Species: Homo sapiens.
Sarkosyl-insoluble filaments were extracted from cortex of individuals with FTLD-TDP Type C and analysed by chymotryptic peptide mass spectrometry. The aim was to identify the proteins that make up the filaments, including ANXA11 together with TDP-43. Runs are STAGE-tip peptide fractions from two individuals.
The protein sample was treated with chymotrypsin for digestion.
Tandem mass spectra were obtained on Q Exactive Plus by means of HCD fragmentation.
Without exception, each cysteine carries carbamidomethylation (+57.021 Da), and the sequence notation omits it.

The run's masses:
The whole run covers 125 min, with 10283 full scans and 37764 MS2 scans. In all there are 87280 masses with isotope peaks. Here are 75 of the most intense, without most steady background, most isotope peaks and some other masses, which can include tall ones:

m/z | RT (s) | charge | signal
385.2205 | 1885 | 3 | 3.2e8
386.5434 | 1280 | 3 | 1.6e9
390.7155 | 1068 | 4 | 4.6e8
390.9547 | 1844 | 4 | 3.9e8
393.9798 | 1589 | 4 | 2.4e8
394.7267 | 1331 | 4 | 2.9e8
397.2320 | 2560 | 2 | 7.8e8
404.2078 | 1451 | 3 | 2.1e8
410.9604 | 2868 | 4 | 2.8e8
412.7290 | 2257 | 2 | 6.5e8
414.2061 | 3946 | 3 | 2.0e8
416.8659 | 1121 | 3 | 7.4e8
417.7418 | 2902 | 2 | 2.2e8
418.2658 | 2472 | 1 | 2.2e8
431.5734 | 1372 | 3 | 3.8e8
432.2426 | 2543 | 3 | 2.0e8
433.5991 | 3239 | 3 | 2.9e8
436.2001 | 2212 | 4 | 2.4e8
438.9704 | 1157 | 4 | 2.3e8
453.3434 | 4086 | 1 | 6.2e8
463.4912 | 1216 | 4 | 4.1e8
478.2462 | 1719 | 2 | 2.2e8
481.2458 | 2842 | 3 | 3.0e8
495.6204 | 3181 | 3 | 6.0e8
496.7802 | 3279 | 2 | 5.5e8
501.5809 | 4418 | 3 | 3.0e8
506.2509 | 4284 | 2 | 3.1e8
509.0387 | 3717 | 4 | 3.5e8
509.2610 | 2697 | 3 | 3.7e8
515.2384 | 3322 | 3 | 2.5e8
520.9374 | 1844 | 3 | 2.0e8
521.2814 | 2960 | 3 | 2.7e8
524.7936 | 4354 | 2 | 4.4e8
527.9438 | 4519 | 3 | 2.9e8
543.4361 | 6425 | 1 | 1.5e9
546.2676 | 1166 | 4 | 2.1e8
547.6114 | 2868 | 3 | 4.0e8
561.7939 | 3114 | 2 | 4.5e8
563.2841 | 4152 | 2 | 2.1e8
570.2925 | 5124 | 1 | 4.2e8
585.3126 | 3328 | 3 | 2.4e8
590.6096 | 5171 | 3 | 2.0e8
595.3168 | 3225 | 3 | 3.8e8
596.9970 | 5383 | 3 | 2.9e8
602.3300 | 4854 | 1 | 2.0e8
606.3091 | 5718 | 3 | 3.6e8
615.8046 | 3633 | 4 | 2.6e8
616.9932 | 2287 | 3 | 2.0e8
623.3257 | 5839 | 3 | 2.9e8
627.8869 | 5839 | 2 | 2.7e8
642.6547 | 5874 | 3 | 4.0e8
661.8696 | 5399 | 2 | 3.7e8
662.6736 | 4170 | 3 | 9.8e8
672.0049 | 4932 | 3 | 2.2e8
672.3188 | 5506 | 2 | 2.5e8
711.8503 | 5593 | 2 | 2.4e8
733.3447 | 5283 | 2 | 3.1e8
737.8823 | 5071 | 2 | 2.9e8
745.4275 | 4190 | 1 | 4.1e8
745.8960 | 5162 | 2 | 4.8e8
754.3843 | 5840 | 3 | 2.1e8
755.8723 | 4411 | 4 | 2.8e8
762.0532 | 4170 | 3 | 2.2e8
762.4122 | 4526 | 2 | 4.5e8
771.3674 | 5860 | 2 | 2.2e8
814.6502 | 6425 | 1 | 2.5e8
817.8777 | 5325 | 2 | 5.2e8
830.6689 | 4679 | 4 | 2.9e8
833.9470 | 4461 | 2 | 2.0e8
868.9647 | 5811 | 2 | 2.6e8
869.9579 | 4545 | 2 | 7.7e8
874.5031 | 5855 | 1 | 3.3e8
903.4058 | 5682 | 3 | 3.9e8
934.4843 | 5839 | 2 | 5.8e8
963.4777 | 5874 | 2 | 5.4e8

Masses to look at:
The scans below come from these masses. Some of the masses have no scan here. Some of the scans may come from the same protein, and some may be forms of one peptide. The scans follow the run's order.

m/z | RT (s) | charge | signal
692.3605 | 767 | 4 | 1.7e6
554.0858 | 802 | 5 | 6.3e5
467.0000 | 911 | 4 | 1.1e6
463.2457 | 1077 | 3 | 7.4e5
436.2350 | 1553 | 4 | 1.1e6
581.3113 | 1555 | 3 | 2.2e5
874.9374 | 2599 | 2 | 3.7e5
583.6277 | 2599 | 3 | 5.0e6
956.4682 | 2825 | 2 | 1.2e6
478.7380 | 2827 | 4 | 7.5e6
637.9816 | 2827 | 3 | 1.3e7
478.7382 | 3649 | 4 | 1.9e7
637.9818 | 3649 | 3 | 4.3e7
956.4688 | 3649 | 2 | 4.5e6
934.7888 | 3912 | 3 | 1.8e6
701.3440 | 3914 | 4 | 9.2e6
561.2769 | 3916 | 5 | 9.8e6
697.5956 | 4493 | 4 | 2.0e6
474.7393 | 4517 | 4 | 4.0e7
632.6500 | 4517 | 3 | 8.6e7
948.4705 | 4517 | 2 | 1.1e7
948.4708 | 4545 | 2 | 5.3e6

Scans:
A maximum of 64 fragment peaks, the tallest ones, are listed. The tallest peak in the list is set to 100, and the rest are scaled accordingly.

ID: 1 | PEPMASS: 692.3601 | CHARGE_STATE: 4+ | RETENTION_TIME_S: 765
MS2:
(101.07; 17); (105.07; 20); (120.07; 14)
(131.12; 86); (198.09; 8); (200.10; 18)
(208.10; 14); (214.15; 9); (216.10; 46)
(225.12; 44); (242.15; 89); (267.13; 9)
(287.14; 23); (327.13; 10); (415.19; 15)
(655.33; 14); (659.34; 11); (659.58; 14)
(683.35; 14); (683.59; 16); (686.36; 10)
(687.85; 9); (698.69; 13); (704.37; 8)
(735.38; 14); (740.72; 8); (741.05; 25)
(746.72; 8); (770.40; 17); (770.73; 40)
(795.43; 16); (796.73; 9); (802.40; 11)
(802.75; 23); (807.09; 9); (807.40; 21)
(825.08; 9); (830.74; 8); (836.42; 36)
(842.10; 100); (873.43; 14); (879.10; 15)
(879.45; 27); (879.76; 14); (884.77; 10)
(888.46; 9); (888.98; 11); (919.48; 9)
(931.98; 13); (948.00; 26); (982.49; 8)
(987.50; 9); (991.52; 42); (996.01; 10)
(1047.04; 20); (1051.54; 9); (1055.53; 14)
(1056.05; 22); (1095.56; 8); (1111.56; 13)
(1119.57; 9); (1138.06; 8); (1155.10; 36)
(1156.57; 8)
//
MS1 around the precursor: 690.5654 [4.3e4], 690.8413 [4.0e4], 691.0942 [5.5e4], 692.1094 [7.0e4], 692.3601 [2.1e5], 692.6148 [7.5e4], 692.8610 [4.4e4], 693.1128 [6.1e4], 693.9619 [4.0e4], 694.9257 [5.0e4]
Leading candidate: LQSQAQQSGAQQTKKDKDKKNASFT isolated at M+1 (prob. 0.90)
Protein: Septin-11 (SEPTIN11, Q9NVA2)
Ion assignments:
Q immonium 101.07
y1 120.07
internal SGA-H2O 198.09
a2 214.15
internal SGA 216.10
b2-NH3 225.12
b2 242.15
y2 267.13
internal SQA 287.14
internal QSQA 415.19
prec-NH3++++ 687.85
y20+++ 746.72
y21+++ 770.40
y21+++ isotope 770.73
y7 795.43
y23+++ 842.10
y24+++ 884.77
y16++ 919.48
y17++ 948.00
y18++ 991.52
y19-NH3++ 1047.04
y19++ 1055.53
y20++ 1119.57
y21++ 1155.10

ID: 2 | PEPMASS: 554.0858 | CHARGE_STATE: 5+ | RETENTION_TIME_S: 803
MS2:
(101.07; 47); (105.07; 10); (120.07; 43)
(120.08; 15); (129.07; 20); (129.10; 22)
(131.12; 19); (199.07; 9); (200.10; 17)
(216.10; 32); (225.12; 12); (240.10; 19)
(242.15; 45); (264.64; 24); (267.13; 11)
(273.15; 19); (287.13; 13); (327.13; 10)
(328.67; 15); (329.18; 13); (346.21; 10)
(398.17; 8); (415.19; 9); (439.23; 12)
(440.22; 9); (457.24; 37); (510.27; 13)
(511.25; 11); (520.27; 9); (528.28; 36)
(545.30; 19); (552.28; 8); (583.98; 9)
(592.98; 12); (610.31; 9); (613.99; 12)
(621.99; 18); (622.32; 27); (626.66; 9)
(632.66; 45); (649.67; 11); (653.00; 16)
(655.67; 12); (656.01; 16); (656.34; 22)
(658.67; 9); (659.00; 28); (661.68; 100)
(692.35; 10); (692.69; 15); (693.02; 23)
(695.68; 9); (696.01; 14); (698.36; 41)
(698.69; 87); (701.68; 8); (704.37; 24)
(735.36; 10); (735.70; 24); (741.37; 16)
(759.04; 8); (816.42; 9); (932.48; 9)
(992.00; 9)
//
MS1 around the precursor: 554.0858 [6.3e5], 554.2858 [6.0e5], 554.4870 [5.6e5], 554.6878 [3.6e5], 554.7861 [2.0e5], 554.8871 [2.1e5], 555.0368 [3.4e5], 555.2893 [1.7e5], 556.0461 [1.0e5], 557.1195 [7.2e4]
Leading candidate: LQSQAQQSGAQQTKKDKDKKN[Deamidated]ASFT (prob. 0.60); alternatively LQSQAQQSGAQ[Deamidated]QTKKDKDKKNASFT (prob. 0.05); alternatively LQSQAQQSGAQQ[Deamidated]TKKDKDKKNASFT (prob. 0.05)
The fragments leave the site open.
Protein: Septin-11 (SEPTIN11, Q9NVA2), if the peptide is right
Ion assignments, assuming the first:
Q immonium 101.07
y1 120.07
F immonium 120.08
internal SGA 216.10
b2-NH3 225.12
b2 242.15
y2 267.13
internal SQA 287.13
b3 329.18
internal QSQA 415.19
b4-H2O 439.23
b4-NH3 440.22
b4 457.24
b5-H2O 510.27
b5-NH3 511.25
y9++ 520.27
b5 528.28
y17+++ 632.66
b6 656.34
y18+++ 661.68
prec++++ 692.35
y19+++ 704.37
y18++ 992.00

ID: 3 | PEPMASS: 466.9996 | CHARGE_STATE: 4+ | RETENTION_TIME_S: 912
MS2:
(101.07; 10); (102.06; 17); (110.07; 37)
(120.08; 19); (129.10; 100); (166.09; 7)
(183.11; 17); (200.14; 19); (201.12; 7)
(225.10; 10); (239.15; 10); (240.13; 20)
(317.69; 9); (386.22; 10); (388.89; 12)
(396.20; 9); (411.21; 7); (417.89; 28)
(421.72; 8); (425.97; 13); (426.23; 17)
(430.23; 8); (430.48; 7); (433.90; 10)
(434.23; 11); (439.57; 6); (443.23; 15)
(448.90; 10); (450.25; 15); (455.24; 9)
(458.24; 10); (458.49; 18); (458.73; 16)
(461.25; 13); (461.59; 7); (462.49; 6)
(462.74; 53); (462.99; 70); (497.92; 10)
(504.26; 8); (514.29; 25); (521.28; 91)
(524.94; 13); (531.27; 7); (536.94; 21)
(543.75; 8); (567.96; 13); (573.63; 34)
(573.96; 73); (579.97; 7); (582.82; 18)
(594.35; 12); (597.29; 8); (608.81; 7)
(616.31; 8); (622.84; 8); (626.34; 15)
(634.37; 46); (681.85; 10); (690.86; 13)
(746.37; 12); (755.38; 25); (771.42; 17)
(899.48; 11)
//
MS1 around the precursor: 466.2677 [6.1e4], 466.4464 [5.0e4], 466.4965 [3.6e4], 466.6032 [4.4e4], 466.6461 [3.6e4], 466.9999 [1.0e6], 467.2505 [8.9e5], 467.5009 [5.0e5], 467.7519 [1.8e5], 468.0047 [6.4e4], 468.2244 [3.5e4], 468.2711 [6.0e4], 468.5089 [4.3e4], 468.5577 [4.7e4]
Leading candidate: KQVEESHKQHLARQF (prob. 0.99)
Protein: Noelin (OLFM1, Q99784)
Ion assignments:
Q immonium 101.07
E immonium 102.06
H immonium 110.07
b2-H2O++ 120.08
y1 166.09
internal SH 225.10
b2-H2O 239.15
b2-NH3 240.13
y5++ 317.69
y6++ 386.22
y9+++ 388.89
b10+++ 411.21
y10+++ 417.89
b11+++ 448.90
y3 450.25
prec-H2O++++ 462.49
prec-NH3++++ 462.74
prec-NH3++++ isotope 462.99
y4-NH3 504.26
y8++ 514.29
y4 521.28
internal HKQH 531.27
y13+++ 536.94
y9++ 582.82
b5-NH3 597.29
b10++ 616.31
y10++ 626.34
y5 634.37
y11-H2O++ 681.85
y11++ 690.86
y12-H2O++ 746.37
y12++ 755.38
y6 771.42
y7 899.48

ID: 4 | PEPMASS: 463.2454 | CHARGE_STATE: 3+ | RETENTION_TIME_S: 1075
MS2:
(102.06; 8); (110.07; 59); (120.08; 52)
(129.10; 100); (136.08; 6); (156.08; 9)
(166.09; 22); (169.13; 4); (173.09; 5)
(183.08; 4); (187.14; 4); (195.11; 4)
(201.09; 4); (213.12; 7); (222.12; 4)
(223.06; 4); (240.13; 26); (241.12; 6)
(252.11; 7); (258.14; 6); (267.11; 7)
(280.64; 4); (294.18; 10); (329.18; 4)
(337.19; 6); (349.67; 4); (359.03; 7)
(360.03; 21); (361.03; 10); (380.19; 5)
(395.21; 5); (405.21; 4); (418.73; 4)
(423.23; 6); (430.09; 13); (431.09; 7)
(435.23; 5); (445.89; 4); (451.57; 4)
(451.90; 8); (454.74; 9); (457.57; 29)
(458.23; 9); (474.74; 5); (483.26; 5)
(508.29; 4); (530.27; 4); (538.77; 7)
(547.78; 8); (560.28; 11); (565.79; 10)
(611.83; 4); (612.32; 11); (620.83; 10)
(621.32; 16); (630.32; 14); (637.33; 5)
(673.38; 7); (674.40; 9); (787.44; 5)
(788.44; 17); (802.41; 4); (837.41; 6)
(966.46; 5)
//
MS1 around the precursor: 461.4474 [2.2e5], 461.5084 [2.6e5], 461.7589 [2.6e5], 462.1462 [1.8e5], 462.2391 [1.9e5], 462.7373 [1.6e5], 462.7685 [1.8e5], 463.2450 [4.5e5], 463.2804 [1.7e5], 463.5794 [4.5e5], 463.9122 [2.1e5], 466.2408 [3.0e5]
Leading candidate: KEAEKELHEKF (prob. 0.99)
Protein: Septin-11 (SEPTIN11, Q9NVA2) (or a close relative)
Ion assignments:
E immonium 102.06
H immonium 110.07
F immonium 120.08
y1 166.09
internal EA-CO 173.09
internal EA-H2O 183.08
internal EA 201.09
b2-H2O 240.13
b2-NH3 241.12
b2 258.14
internal HE 267.11
y4++ 280.64
y2 294.18
b3 329.18
y5++ 337.19
b6-NH3++ 349.67
internal ELH 380.19
internal HEK 395.21
y3-H2O 405.21
y3 423.23
prec-NH3+++ 457.57
b8-NH3++ 474.74
b8++ 483.26
internal KELH 508.29
y8++ 530.27
b9-H2O++ 538.77
b9++ 547.78
y4 560.28
y9++ 565.79
b10++ 611.83
y10-H2O++ 621.32
y10++ 630.32
y6 802.41

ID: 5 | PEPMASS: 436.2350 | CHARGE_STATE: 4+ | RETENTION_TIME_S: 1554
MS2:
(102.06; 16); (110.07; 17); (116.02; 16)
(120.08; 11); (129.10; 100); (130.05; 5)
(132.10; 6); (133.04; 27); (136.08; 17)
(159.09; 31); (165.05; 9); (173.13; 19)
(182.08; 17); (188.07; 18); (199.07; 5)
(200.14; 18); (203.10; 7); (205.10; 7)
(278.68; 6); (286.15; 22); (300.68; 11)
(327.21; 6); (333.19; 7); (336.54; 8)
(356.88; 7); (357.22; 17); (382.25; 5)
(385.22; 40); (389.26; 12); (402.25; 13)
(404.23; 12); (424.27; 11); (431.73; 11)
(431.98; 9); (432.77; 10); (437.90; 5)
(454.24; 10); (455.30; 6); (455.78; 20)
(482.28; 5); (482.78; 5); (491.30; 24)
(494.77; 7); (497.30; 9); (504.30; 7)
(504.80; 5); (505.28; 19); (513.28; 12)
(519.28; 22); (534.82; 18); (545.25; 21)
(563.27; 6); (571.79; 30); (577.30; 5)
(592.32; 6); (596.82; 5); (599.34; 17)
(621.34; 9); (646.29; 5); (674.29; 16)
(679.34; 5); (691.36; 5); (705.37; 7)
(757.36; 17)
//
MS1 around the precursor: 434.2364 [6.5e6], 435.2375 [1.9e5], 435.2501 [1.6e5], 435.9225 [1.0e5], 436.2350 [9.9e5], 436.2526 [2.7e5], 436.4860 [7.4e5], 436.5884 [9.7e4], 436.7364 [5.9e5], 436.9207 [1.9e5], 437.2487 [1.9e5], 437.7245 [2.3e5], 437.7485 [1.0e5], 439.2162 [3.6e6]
Leading candidate: REVCESPRKPVAKW (prob. 0.99)
Protein: Synaptotagmin-11 (SYT11, Q9BT88)
Ion assignments:
E immonium 102.06
C(cam) immonium 133.04
W immonium 159.09
y1 205.10
b2 286.15
y5++ 300.68
y2 333.19
y9+++ 356.88
a3 357.22
b3 385.22
y3 404.23
prec-H2O++++ 431.73
prec-NH3++++ 431.98
y8-NH3++ 482.78
y8++ 491.30
b13+++ 513.28
y9++ 534.82
b4 545.25
b9-NH3++ 563.27
b9++ 571.79
y10++ 599.34
b5 674.29
b12++ 705.37

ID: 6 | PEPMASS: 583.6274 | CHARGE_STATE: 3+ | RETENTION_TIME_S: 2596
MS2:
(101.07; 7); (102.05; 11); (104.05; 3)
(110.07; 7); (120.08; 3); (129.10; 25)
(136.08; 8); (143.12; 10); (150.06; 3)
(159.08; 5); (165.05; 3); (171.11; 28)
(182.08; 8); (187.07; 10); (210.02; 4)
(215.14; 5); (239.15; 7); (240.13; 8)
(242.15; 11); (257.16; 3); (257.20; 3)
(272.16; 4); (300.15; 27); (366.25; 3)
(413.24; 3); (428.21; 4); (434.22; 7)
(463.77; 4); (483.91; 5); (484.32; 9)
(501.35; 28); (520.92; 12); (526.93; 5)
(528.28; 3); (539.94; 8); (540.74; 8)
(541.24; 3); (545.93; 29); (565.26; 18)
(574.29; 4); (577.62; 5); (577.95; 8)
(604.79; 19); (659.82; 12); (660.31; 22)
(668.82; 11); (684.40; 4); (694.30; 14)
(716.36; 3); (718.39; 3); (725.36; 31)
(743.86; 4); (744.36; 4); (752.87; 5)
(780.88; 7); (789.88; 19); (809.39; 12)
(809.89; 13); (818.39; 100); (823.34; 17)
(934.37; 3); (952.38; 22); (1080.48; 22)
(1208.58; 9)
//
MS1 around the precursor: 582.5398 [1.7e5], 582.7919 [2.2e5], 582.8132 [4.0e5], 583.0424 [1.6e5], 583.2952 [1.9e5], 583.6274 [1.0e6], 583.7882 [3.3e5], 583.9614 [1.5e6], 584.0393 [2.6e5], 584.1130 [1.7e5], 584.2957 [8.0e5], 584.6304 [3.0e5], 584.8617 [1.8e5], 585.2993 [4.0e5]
Leading candidate: LGELQKKEEEMRQM (prob. 0.99)
Protein: Septin-11 (SEPTIN11, Q9NVA2) (or a close relative)
Ion assignments:
Q immonium 101.07
E immonium 102.05
M immonium 104.05
a2 143.12
y1 150.06
internal GE-CO 159.08
b2 171.11
internal GE 187.07
internal LQ 242.15
internal QK 257.16
internal KK 257.20
a3 272.16
b3 300.15
b4 413.24
internal GELQ 428.21
y3 434.22
b8++ 463.77
y11+++ 483.91
y12+++ 526.93
b9++ 528.28
y8++ 540.74
y13+++ 545.93
y4 565.26
prec-H2O+++ 577.62
prec-NH3+++ 577.95
y9++ 604.79
y10-H2O++ 659.82
y10-NH3++ 660.31
y10++ 668.82
y5 694.30
y11-H2O++ 716.36
y11++ 725.36
y12-H2O++ 780.88
y12++ 789.88
y13-H2O++ 809.39
y13-NH3++ 809.89
y13++ 818.39
y6 823.34
y7-H2O 934.37
y7 952.38
y8 1080.48
y9 1208.58

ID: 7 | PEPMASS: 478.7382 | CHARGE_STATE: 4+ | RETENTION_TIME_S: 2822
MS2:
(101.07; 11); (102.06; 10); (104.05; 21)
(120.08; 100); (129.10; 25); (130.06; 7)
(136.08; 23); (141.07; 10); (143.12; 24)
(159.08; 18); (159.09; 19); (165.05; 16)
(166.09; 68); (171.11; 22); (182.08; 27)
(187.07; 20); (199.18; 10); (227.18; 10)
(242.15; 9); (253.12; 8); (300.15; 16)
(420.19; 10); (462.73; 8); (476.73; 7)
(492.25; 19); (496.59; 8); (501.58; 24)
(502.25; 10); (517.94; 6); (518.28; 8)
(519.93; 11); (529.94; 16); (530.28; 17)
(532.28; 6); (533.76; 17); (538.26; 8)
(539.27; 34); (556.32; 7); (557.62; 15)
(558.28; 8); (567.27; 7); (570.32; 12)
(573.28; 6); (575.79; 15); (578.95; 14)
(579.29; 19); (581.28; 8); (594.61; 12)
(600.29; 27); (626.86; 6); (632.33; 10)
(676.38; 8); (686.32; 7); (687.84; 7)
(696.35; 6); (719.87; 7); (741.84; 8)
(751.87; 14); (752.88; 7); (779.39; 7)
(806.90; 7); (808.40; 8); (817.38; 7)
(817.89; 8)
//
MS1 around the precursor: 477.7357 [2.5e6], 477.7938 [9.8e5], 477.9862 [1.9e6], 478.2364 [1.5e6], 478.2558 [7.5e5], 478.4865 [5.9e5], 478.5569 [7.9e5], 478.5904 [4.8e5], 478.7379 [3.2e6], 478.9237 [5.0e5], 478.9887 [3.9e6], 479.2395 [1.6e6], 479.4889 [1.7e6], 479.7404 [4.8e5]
Against scan 6, this peptide measures about 163.06 Da heavier. The peaks in common include scan 6's b2 and b3. Moved by the same mass, divided by the ion's charge: scan 6's y9++ to 686.32 (y10++ here), y11++ to 806.90 (y12++ here), y11+++ to 538.26 (y12+++ here), y13+++ to 600.29 (y14+++ here).
Leading candidate: LGELQKKEEEM[Oxidation]RQMF (prob. 0.95)
Protein: Septin-11 (SEPTIN11, Q9NVA2) (or a close relative)
Ion assignments:
Q immonium 101.07
E immonium 102.06
M immonium 104.05
F immonium 120.08
a2 143.12
y1 166.09
b2 171.11
b3 300.15
b12+++ 496.59
y12+++ 538.26
b13+++ 539.27
y4 581.28
y14+++ 600.29
y10++ 686.32
y11-NH3++ 741.84
y12++ 806.90
b13++ 808.40

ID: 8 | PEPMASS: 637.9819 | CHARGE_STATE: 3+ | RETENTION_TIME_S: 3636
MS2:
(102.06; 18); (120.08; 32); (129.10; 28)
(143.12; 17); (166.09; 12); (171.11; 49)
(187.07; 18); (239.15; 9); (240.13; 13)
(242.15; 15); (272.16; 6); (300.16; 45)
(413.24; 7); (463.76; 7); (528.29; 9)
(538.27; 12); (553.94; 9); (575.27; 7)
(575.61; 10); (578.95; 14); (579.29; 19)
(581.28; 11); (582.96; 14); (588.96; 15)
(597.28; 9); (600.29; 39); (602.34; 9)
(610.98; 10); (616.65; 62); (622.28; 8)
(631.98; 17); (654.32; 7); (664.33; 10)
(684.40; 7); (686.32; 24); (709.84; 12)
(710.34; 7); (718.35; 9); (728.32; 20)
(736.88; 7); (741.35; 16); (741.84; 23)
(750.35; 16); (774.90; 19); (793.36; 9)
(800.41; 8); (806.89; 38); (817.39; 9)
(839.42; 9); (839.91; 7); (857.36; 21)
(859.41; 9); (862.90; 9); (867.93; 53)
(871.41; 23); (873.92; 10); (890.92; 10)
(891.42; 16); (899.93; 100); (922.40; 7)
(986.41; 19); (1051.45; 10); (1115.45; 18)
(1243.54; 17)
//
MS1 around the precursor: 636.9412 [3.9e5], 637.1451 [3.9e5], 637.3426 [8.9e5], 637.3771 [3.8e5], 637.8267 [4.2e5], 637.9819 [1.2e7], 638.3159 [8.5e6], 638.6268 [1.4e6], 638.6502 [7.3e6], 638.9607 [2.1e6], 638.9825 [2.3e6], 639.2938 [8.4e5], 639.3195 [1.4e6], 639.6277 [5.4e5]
The same neutral mass as scan 7, at another charge, but 14 min later. A modification may sit on another residue here, which would move the fragments between the two sites. The peaks in common include scan 7's b2, b3, y1, y10++, y12++, y12+++ and y14+++.
Leading candidate: LGELQKKEEEMRQM[Oxidation]F (prob. 0.95)
Protein: Septin-11 (SEPTIN11, Q9NVA2) (or a close relative)
Ion assignments:
E immonium 102.06
F immonium 120.08
a2 143.12
y1 166.09
b2 171.11
internal GE 187.07
internal LQ 242.15
a3 272.16
b3 300.16
b4 413.24
b8++ 463.76
b9++ 528.29
y12+++ 538.27
y13+++ 581.28
y4 597.28
y14+++ 600.29
prec-CH4SO+++ 616.65
y9++ 622.28
prec-H2O+++ 631.98
y10-CH4SO++ 654.32
y10++ 686.32
y11-CH4SO++ 718.35
y5 728.32
y11-H2O++ 741.35
y11-NH3++ 741.84
y11++ 750.35
y12-CH4SO++ 774.90
y6-CH4SO 793.36
b13++ 800.41
y12++ 806.89
y6 857.36
y13-NH3++ 862.90
y14-CH4SO++ 867.93
y13++ 871.41
b14++ 873.92
y14-H2O++ 890.92
y14-NH3++ 891.42
y14++ 899.93
y7-CH4SO 922.40
y7 986.41
y8-CH4SO 1051.45
y8 1115.45
y9 1243.54

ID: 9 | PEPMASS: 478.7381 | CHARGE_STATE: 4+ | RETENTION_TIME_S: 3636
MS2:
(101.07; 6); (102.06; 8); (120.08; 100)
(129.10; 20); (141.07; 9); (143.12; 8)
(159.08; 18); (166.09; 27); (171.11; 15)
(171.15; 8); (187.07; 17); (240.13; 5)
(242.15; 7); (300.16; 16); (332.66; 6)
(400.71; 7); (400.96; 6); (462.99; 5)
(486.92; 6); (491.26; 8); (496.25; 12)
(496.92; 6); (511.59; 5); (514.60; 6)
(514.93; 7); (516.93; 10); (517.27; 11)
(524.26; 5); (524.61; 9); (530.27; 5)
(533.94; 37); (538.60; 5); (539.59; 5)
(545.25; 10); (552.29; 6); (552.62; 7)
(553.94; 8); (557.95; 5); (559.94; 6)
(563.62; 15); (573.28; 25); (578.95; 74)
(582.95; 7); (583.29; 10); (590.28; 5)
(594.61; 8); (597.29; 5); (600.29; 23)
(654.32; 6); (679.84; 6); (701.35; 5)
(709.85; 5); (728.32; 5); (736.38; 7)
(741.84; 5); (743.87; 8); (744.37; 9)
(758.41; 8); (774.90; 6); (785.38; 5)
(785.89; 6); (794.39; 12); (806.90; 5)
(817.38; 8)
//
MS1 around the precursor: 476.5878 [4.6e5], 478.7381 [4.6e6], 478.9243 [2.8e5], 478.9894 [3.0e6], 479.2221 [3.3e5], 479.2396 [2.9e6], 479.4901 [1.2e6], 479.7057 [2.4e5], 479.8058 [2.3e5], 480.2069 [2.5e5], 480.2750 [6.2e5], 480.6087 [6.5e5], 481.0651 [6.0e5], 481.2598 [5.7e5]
The same precursor as scan 7, but 14 min later. A modification may sit on another residue here, which would move the fragments between the two sites. The peaks in common include scan 7's b2, b3, y1, y12++ and y14+++.
Leading candidate: LGELQKKEEEMRQM[Oxidation]F (prob. 0.90); alternatively LGELQKKEEEM[Oxidation]RQMF (prob. 0.10)
The fragments leave the site open.
Protein: Septin-11 (SEPTIN11, Q9NVA2) (or a close relative)
Ion assignments, assuming the first:
Q immonium 101.07
E immonium 102.06
F immonium 120.08
a2 143.12
y1 166.09
b2 171.11
b3 300.16
b12+++ 491.26
b13+++ 533.94
internal EMRQ 545.25
b14+++ 582.95
b14+++ isotope 583.29
y4 597.29
y14+++ 600.29
y5 728.32
b12++ 736.38
y11-NH3++ 741.84
y12-CH4SO++ 774.90
y12++ 806.90

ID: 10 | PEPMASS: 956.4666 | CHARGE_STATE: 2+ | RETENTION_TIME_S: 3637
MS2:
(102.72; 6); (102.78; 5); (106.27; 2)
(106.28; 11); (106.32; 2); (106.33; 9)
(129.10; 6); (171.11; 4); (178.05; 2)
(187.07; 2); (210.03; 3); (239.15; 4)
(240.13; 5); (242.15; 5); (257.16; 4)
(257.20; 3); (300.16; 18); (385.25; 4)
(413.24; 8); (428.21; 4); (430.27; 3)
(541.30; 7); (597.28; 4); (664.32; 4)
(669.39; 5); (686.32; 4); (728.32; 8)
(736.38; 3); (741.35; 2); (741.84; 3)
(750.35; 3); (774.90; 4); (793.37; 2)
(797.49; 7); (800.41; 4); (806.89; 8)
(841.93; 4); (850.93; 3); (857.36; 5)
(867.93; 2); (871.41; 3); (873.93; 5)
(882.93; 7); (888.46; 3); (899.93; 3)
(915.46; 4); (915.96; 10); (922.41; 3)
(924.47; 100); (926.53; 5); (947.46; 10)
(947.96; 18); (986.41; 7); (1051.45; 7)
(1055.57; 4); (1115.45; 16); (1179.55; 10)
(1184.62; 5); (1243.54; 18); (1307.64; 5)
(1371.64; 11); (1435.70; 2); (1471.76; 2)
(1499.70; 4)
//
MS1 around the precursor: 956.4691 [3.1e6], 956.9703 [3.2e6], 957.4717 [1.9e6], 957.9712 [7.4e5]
The same neutral mass as scan 9, at another charge and at about the same time. Recurring here: scan 9's b2, b3, b12++, y4, y5 and y12++.
Leading candidate: LGELQKKEEEMRQM[Oxidation]F (prob. 0.99)
Protein: Septin-11 (SEPTIN11, Q9NVA2) (or a close relative)
Ion assignments:
b2 171.11
internal GE 187.07
internal LQ 242.15
internal QK 257.16
internal KK 257.20
b3 300.16
a4 385.25
b4 413.24
internal GELQ 428.21
b5 541.30
y4 597.28
y5-CH4SO 664.32
b6 669.39
y10++ 686.32
y5 728.32
b12++ 736.38
y11-H2O++ 741.35
y11-NH3++ 741.84
y11++ 750.35
y12-CH4SO++ 774.90
y6-CH4SO 793.37
b7 797.49
b13++ 800.41
y12++ 806.89
y6 857.36
y14-CH4SO++ 867.93
y13++ 871.41
b14++ 873.93
y14++ 899.93
y7-CH4SO 922.41
prec-CH4SO++ 924.47
b8 926.53
prec-H2O++ 947.46
prec-NH3++ 947.96
y7 986.41
y8-CH4SO 1051.45
b9 1055.57
y8 1115.45
y9-CH4SO 1179.55
b10 1184.62
y9 1243.54
y10-CH4SO 1307.64
y10 1371.64
y11-CH4SO 1435.70
b12 1471.76
y11 1499.70

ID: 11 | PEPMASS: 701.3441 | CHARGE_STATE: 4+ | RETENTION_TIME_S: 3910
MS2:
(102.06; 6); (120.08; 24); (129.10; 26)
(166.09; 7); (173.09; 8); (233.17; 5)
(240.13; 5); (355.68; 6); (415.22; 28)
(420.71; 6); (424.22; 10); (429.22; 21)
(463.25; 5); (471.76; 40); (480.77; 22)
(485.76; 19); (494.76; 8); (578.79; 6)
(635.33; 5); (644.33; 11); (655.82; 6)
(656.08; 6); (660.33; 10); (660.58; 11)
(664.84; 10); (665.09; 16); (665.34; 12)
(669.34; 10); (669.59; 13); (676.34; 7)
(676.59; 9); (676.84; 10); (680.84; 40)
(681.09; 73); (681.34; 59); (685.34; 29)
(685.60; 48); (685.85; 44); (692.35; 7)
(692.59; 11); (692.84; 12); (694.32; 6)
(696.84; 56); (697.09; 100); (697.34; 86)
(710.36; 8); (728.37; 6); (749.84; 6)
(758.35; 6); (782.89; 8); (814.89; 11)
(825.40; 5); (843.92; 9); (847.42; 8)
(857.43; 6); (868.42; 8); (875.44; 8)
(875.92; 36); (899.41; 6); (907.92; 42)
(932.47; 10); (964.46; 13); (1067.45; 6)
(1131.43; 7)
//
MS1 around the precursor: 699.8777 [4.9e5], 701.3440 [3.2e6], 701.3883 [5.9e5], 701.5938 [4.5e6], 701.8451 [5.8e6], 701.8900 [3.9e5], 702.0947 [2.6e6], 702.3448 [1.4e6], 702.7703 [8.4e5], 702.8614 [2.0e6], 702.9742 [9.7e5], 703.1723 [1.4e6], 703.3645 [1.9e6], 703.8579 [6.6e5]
Leading candidate: EAKRNEFLGELQKKEEEM[Oxidation]RQM[Oxidation]F (prob. 0.90)
Protein: Septin-11 (SEPTIN11, Q9NVA2) (or a close relative)
Ion assignments:
a1 102.06
F immonium 120.08
y1 166.09
a2 173.09
b6-H2O++ 355.68
b7-H2O++ 429.22
b8-H2O++ 485.76
b8++ 494.76
b10-H2O++ 578.79
b11-H2O++ 635.33
b11++ 644.33
prec-CH4SO++++ 685.34
prec-CH4SO++++ isotope 685.60
prec-CH4SO++++ 2nd isotope 685.85
y10++ 694.32
prec-H2O++++ 696.84
prec-NH3++++ 697.09
prec-NH3++++ isotope 697.34
b6-H2O 710.36
b6 728.37
y11-NH3++ 749.84
y11++ 758.35
y12-CH4SO++ 782.89
y12++ 814.89
y19+++ 825.40
b7-H2O 857.43
b7 875.44
y14-CH4SO++ 875.92
y14-NH3++ 899.41
y14++ 907.92
y15-CH4SO++ 932.47
y15++ 964.46
y8-CH4SO 1067.45
y8 1131.43

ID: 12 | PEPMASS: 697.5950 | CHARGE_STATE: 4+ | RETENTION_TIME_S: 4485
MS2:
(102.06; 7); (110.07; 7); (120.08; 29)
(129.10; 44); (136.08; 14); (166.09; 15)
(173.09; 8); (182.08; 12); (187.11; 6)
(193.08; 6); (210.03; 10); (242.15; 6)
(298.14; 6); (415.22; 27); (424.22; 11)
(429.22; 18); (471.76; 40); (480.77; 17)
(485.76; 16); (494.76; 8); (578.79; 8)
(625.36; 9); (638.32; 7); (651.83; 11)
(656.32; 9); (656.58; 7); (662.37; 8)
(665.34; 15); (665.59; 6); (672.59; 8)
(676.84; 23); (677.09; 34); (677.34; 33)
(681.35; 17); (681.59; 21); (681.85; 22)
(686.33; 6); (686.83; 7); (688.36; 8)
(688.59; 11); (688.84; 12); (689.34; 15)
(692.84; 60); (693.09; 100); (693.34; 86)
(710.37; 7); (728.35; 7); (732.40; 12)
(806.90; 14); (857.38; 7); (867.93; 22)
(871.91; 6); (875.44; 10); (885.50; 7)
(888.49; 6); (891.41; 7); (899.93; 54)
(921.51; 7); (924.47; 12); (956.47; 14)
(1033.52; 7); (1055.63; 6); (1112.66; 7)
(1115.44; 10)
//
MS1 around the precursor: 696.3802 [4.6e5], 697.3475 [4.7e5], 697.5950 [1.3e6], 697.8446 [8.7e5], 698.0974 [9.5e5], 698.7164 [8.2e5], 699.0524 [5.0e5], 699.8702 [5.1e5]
Leading candidate: EAKRNEFLGELQKKEEEM[Oxidation]RQMF isolated at M+1 (prob. 0.65); alternatively EAKRNEFLGELQKKEEEMRQM[Oxidation]F isolated at M+1 (prob. 0.25)
The fragments leave the site open.
Protein: Septin-11 (SEPTIN11, Q9NVA2) (or a close relative)
Ion assignments, assuming the first:
a1 102.06
F immonium 120.08
y1 166.09
a2 173.09
b7-H2O++ 429.22
b8-H2O++ 485.76
b8++ 494.76
b10-H2O++ 578.79
prec-CH4SO++++ 681.35
prec-CH4SO++++ isotope 681.59
prec-CH4SO++++ 2nd isotope 681.85
y10++ 686.33
y10++ isotope 686.83
prec-H2O++++ 692.84
prec-NH3++++ 693.09
prec-NH3++++ isotope 693.34
b6-H2O 710.37
y12++ 806.90
y14-CH4SO++ 867.93
b7 875.44
y14-NH3++ 891.41
y14++ 899.93
y15-CH4SO++ 924.47
y15++ 956.47
y8 1115.44

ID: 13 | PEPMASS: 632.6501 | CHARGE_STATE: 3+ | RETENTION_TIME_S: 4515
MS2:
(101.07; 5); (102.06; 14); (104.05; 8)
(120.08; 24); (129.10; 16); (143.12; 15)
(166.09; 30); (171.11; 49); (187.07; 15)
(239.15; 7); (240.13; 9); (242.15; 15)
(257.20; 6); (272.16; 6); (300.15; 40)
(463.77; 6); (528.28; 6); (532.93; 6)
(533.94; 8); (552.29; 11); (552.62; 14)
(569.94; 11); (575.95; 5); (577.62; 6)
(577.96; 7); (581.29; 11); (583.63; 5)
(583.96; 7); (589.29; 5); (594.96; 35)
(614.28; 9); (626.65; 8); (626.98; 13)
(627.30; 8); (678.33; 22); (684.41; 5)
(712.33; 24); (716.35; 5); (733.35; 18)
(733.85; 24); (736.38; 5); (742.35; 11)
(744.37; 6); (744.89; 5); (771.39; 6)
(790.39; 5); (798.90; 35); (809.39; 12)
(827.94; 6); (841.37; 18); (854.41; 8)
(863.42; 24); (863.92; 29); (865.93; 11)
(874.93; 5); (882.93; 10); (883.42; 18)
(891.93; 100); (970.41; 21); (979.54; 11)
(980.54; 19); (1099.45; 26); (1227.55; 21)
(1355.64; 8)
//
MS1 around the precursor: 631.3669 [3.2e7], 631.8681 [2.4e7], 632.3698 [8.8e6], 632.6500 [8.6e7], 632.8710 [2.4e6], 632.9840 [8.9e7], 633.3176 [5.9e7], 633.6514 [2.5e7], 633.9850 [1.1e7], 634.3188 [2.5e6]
Relative to scan 10, the neutral mass is about 15.99 Da lighter. Recurring here: scan 10's b2, b3 and b12++. Shifted by that mass, divided by the ion's charge: scan 10's b14++ to 865.93, y4 to 581.29, y5 to 712.33, y6 to 841.37, y7 to 970.41.
Leading candidate: LGELQKKEEEMRQMF (prob. 0.99)
Protein: Septin-11 (SEPTIN11, Q9NVA2) (or a close relative)
Ion assignments:
Q immonium 101.07
E immonium 102.06
M immonium 104.05
F immonium 120.08
a2 143.12
y1 166.09
b2 171.11
internal GE 187.07
internal LQ 242.15
internal KK 257.20
a3 272.16
b3 300.15
b8++ 463.77
y12+++ 532.93
y13+++ 575.95
y4 581.29
y14+++ 594.96
y9++ 614.28
prec-H2O+++ 626.65
prec-NH3+++ 626.98
y10++ 678.33
y5 712.33
y11-H2O++ 733.35
y11-NH3++ 733.85
b12++ 736.38
y11++ 742.35
y12-NH3++ 790.39
y12++ 798.90
y6 841.37
y13-H2O++ 854.41
y13++ 863.42
y13++ isotope 863.92
b14++ 865.93
y14-H2O++ 882.93
y14-NH3++ 883.42
y14++ 891.93
y7 970.41
y8 1099.45
y9 1227.55
y10 1355.64

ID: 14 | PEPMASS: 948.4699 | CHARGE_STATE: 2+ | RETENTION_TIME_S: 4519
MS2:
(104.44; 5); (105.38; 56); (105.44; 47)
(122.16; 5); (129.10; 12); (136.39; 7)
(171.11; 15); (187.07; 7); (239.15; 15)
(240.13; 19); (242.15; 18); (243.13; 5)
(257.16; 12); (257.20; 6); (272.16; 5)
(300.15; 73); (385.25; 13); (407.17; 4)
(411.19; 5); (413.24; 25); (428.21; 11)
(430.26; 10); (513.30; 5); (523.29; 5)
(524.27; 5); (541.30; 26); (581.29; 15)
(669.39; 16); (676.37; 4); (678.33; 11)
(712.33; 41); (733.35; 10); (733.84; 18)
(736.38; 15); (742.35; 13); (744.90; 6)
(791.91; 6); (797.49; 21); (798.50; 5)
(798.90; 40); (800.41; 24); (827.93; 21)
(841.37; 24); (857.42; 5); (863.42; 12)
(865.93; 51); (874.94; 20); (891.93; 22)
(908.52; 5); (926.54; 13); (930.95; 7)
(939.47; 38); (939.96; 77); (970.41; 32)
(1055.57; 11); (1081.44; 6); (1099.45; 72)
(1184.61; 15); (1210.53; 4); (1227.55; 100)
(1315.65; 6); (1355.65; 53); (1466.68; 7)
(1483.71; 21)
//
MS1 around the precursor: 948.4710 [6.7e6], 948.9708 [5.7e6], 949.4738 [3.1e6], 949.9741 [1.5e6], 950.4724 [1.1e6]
The same neutral mass as scan 13, at another charge and at about the same time. Recurring here: that scan's y8, y9, y10, y10++, y11++, y12++, y13++ and y14++.
Leading candidate: LGELQKKEEEMRQMF (prob. 0.99)
Protein: Septin-11 (SEPTIN11, Q9NVA2) (or a close relative)
Ion assignments:
b2 171.11
internal GE 187.07
internal LQ 242.15
internal EL 243.13
internal QK 257.16
internal KK 257.20
a3 272.16
b3 300.15
a4 385.25
y3-H2O 407.17
b4 413.24
internal GELQ 428.21
a5 513.30
b5-H2O 523.29
b5-NH3 524.27
b5 541.30
y4 581.29
b6 669.39
y10++ 678.33
y5 712.33
y11-H2O++ 733.35
y11-NH3++ 733.84
b12++ 736.38
y11++ 742.35
b7 797.49
y12++ 798.90
b13++ 800.41
y6 841.37
b14-NH3++ 857.42
y13++ 863.42
b14++ 865.93
y14++ 891.93
b8-H2O 908.52
b8 926.54
prec-H2O++ 939.47
prec-NH3++ 939.96
y7 970.41
b9 1055.57
y8-H2O 1081.44
y8 1099.45
b10 1184.61
y9-NH3 1210.53
y9 1227.55
b11 1315.65
y10 1355.65
y11-NH3 1466.68
y11 1483.71

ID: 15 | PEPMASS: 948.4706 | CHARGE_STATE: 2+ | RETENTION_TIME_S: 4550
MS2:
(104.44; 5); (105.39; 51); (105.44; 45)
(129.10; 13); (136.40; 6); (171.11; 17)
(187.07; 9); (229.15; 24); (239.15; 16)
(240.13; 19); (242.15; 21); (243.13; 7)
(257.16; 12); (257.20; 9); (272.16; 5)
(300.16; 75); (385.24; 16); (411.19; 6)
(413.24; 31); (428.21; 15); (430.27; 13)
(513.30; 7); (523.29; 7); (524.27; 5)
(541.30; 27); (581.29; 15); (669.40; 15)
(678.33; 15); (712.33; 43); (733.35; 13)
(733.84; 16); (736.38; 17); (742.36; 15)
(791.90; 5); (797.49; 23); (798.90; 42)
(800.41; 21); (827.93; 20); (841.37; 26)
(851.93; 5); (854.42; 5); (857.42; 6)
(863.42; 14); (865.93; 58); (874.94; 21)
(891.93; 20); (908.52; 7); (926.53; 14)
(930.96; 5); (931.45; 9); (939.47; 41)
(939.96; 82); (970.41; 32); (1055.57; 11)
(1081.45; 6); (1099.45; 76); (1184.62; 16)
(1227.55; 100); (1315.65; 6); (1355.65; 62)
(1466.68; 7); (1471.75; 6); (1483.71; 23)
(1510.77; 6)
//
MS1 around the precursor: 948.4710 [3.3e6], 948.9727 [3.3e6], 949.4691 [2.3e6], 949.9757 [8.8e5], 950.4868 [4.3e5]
Same precursor as scan 14. The peaks in common include that scan's y9, y10, y10++, y11, y11++, y12++, y13++ and y14++.
Leading candidate: LGELQKKEEEMRQMF (prob. 0.99)
Protein: Septin-11 (SEPTIN11, Q9NVA2) (or a close relative)
Ion assignments:
b2 171.11
internal GE 187.07
internal LQ 242.15
internal EL 243.13
internal QK 257.16
internal KK 257.20
a3 272.16
b3 300.16
a4 385.24
b4 413.24
internal GELQ 428.21
a5 513.30
b5-H2O 523.29
b5-NH3 524.27
b5 541.30
y4 581.29
b6 669.40
y10++ 678.33
y5 712.33
y11-H2O++ 733.35
y11-NH3++ 733.84
b12++ 736.38
y11++ 742.36
b13-NH3++ 791.90
b7 797.49
y12++ 798.90
b13++ 800.41
y6 841.37
y13-H2O++ 854.42
b14-NH3++ 857.42
y13++ 863.42
b14++ 865.93
y14++ 891.93
b8-H2O 908.52
b8 926.53
prec-H2O++ 939.47
prec-NH3++ 939.96
y7 970.41
b9 1055.57
y8-H2O 1081.45
y8 1099.45
b10 1184.62
y9 1227.55
b11 1315.65
y10 1355.65
y11-NH3 1466.68
b12 1471.75
y11 1483.71

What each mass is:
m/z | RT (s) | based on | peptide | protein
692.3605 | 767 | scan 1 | LQSQAQQSGAQQTKKDKDKKNASFT isolated at M+1 | SEPTIN11
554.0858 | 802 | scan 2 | LQSQAQQSGAQQTKKDKDKKN[Deamidated]ASFT (uncertain) | SEPTIN11, if the peptide is right
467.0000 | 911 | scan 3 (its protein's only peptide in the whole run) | KQVEESHKQHLARQF | OLFM1 (rests on one peptide)
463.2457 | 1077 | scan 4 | KEAEKELHEKF | SEPTIN11 (or a close relative)
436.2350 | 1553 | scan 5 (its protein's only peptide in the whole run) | REVCESPRKPVAKW | SYT11 (rests on one peptide)
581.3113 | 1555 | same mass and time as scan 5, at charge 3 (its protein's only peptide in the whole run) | REVCESPRKPVAKW | SYT11 (rests on one peptide)
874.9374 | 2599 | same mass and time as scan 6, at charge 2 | LGELQKKEEEMRQM | SEPTIN11 (or a close relative)
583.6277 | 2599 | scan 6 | LGELQKKEEEMRQM | SEPTIN11 (or a close relative)
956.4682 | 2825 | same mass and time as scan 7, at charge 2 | LGELQKKEEEM[Oxidation]RQMF | SEPTIN11 (or a close relative)
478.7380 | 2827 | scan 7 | LGELQKKEEEM[Oxidation]RQMF | SEPTIN11 (or a close relative)
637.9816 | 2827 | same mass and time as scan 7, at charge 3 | LGELQKKEEEM[Oxidation]RQMF | SEPTIN11 (or a close relative)
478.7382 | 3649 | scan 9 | LGELQKKEEEMRQM[Oxidation]F (site uncertain) | SEPTIN11 (or a close relative)
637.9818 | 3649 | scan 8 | LGELQKKEEEMRQM[Oxidation]F | SEPTIN11 (or a close relative)
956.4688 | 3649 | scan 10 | LGELQKKEEEMRQM[Oxidation]F | SEPTIN11 (or a close relative)
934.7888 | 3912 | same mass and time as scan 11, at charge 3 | EAKRNEFLGELQKKEEEM[Oxidation]RQM[Oxidation]F | SEPTIN11 (or a close relative)
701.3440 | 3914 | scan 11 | EAKRNEFLGELQKKEEEM[Oxidation]RQM[Oxidation]F | SEPTIN11 (or a close relative)
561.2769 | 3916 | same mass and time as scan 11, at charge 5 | EAKRNEFLGELQKKEEEM[Oxidation]RQM[Oxidation]F | SEPTIN11 (or a close relative)
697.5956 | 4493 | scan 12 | EAKRNEFLGELQKKEEEM[Oxidation]RQMF isolated at M+1 (site uncertain) | SEPTIN11 (or a close relative)
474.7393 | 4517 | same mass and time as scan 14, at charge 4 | LGELQKKEEEMRQMF | SEPTIN11 (or a close relative)
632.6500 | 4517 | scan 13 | LGELQKKEEEMRQMF | SEPTIN11 (or a close relative)
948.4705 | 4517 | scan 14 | LGELQKKEEEMRQMF | SEPTIN11 (or a close relative)
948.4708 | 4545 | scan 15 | LGELQKKEEEMRQMF | SEPTIN11 (or a close relative)

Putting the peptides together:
- Scans 1, 4, 6, 7, 8, 9, 10, 11, 12, 13, 14 and 15: 5 peptides of Septin-11 (SEPTIN11, Q9NVA2). These scans cover residues 324-345, 357-367 and 405-429 of its 429 residues. 4 of the peptides could also come from a close relative. Scan 2 may belong here too.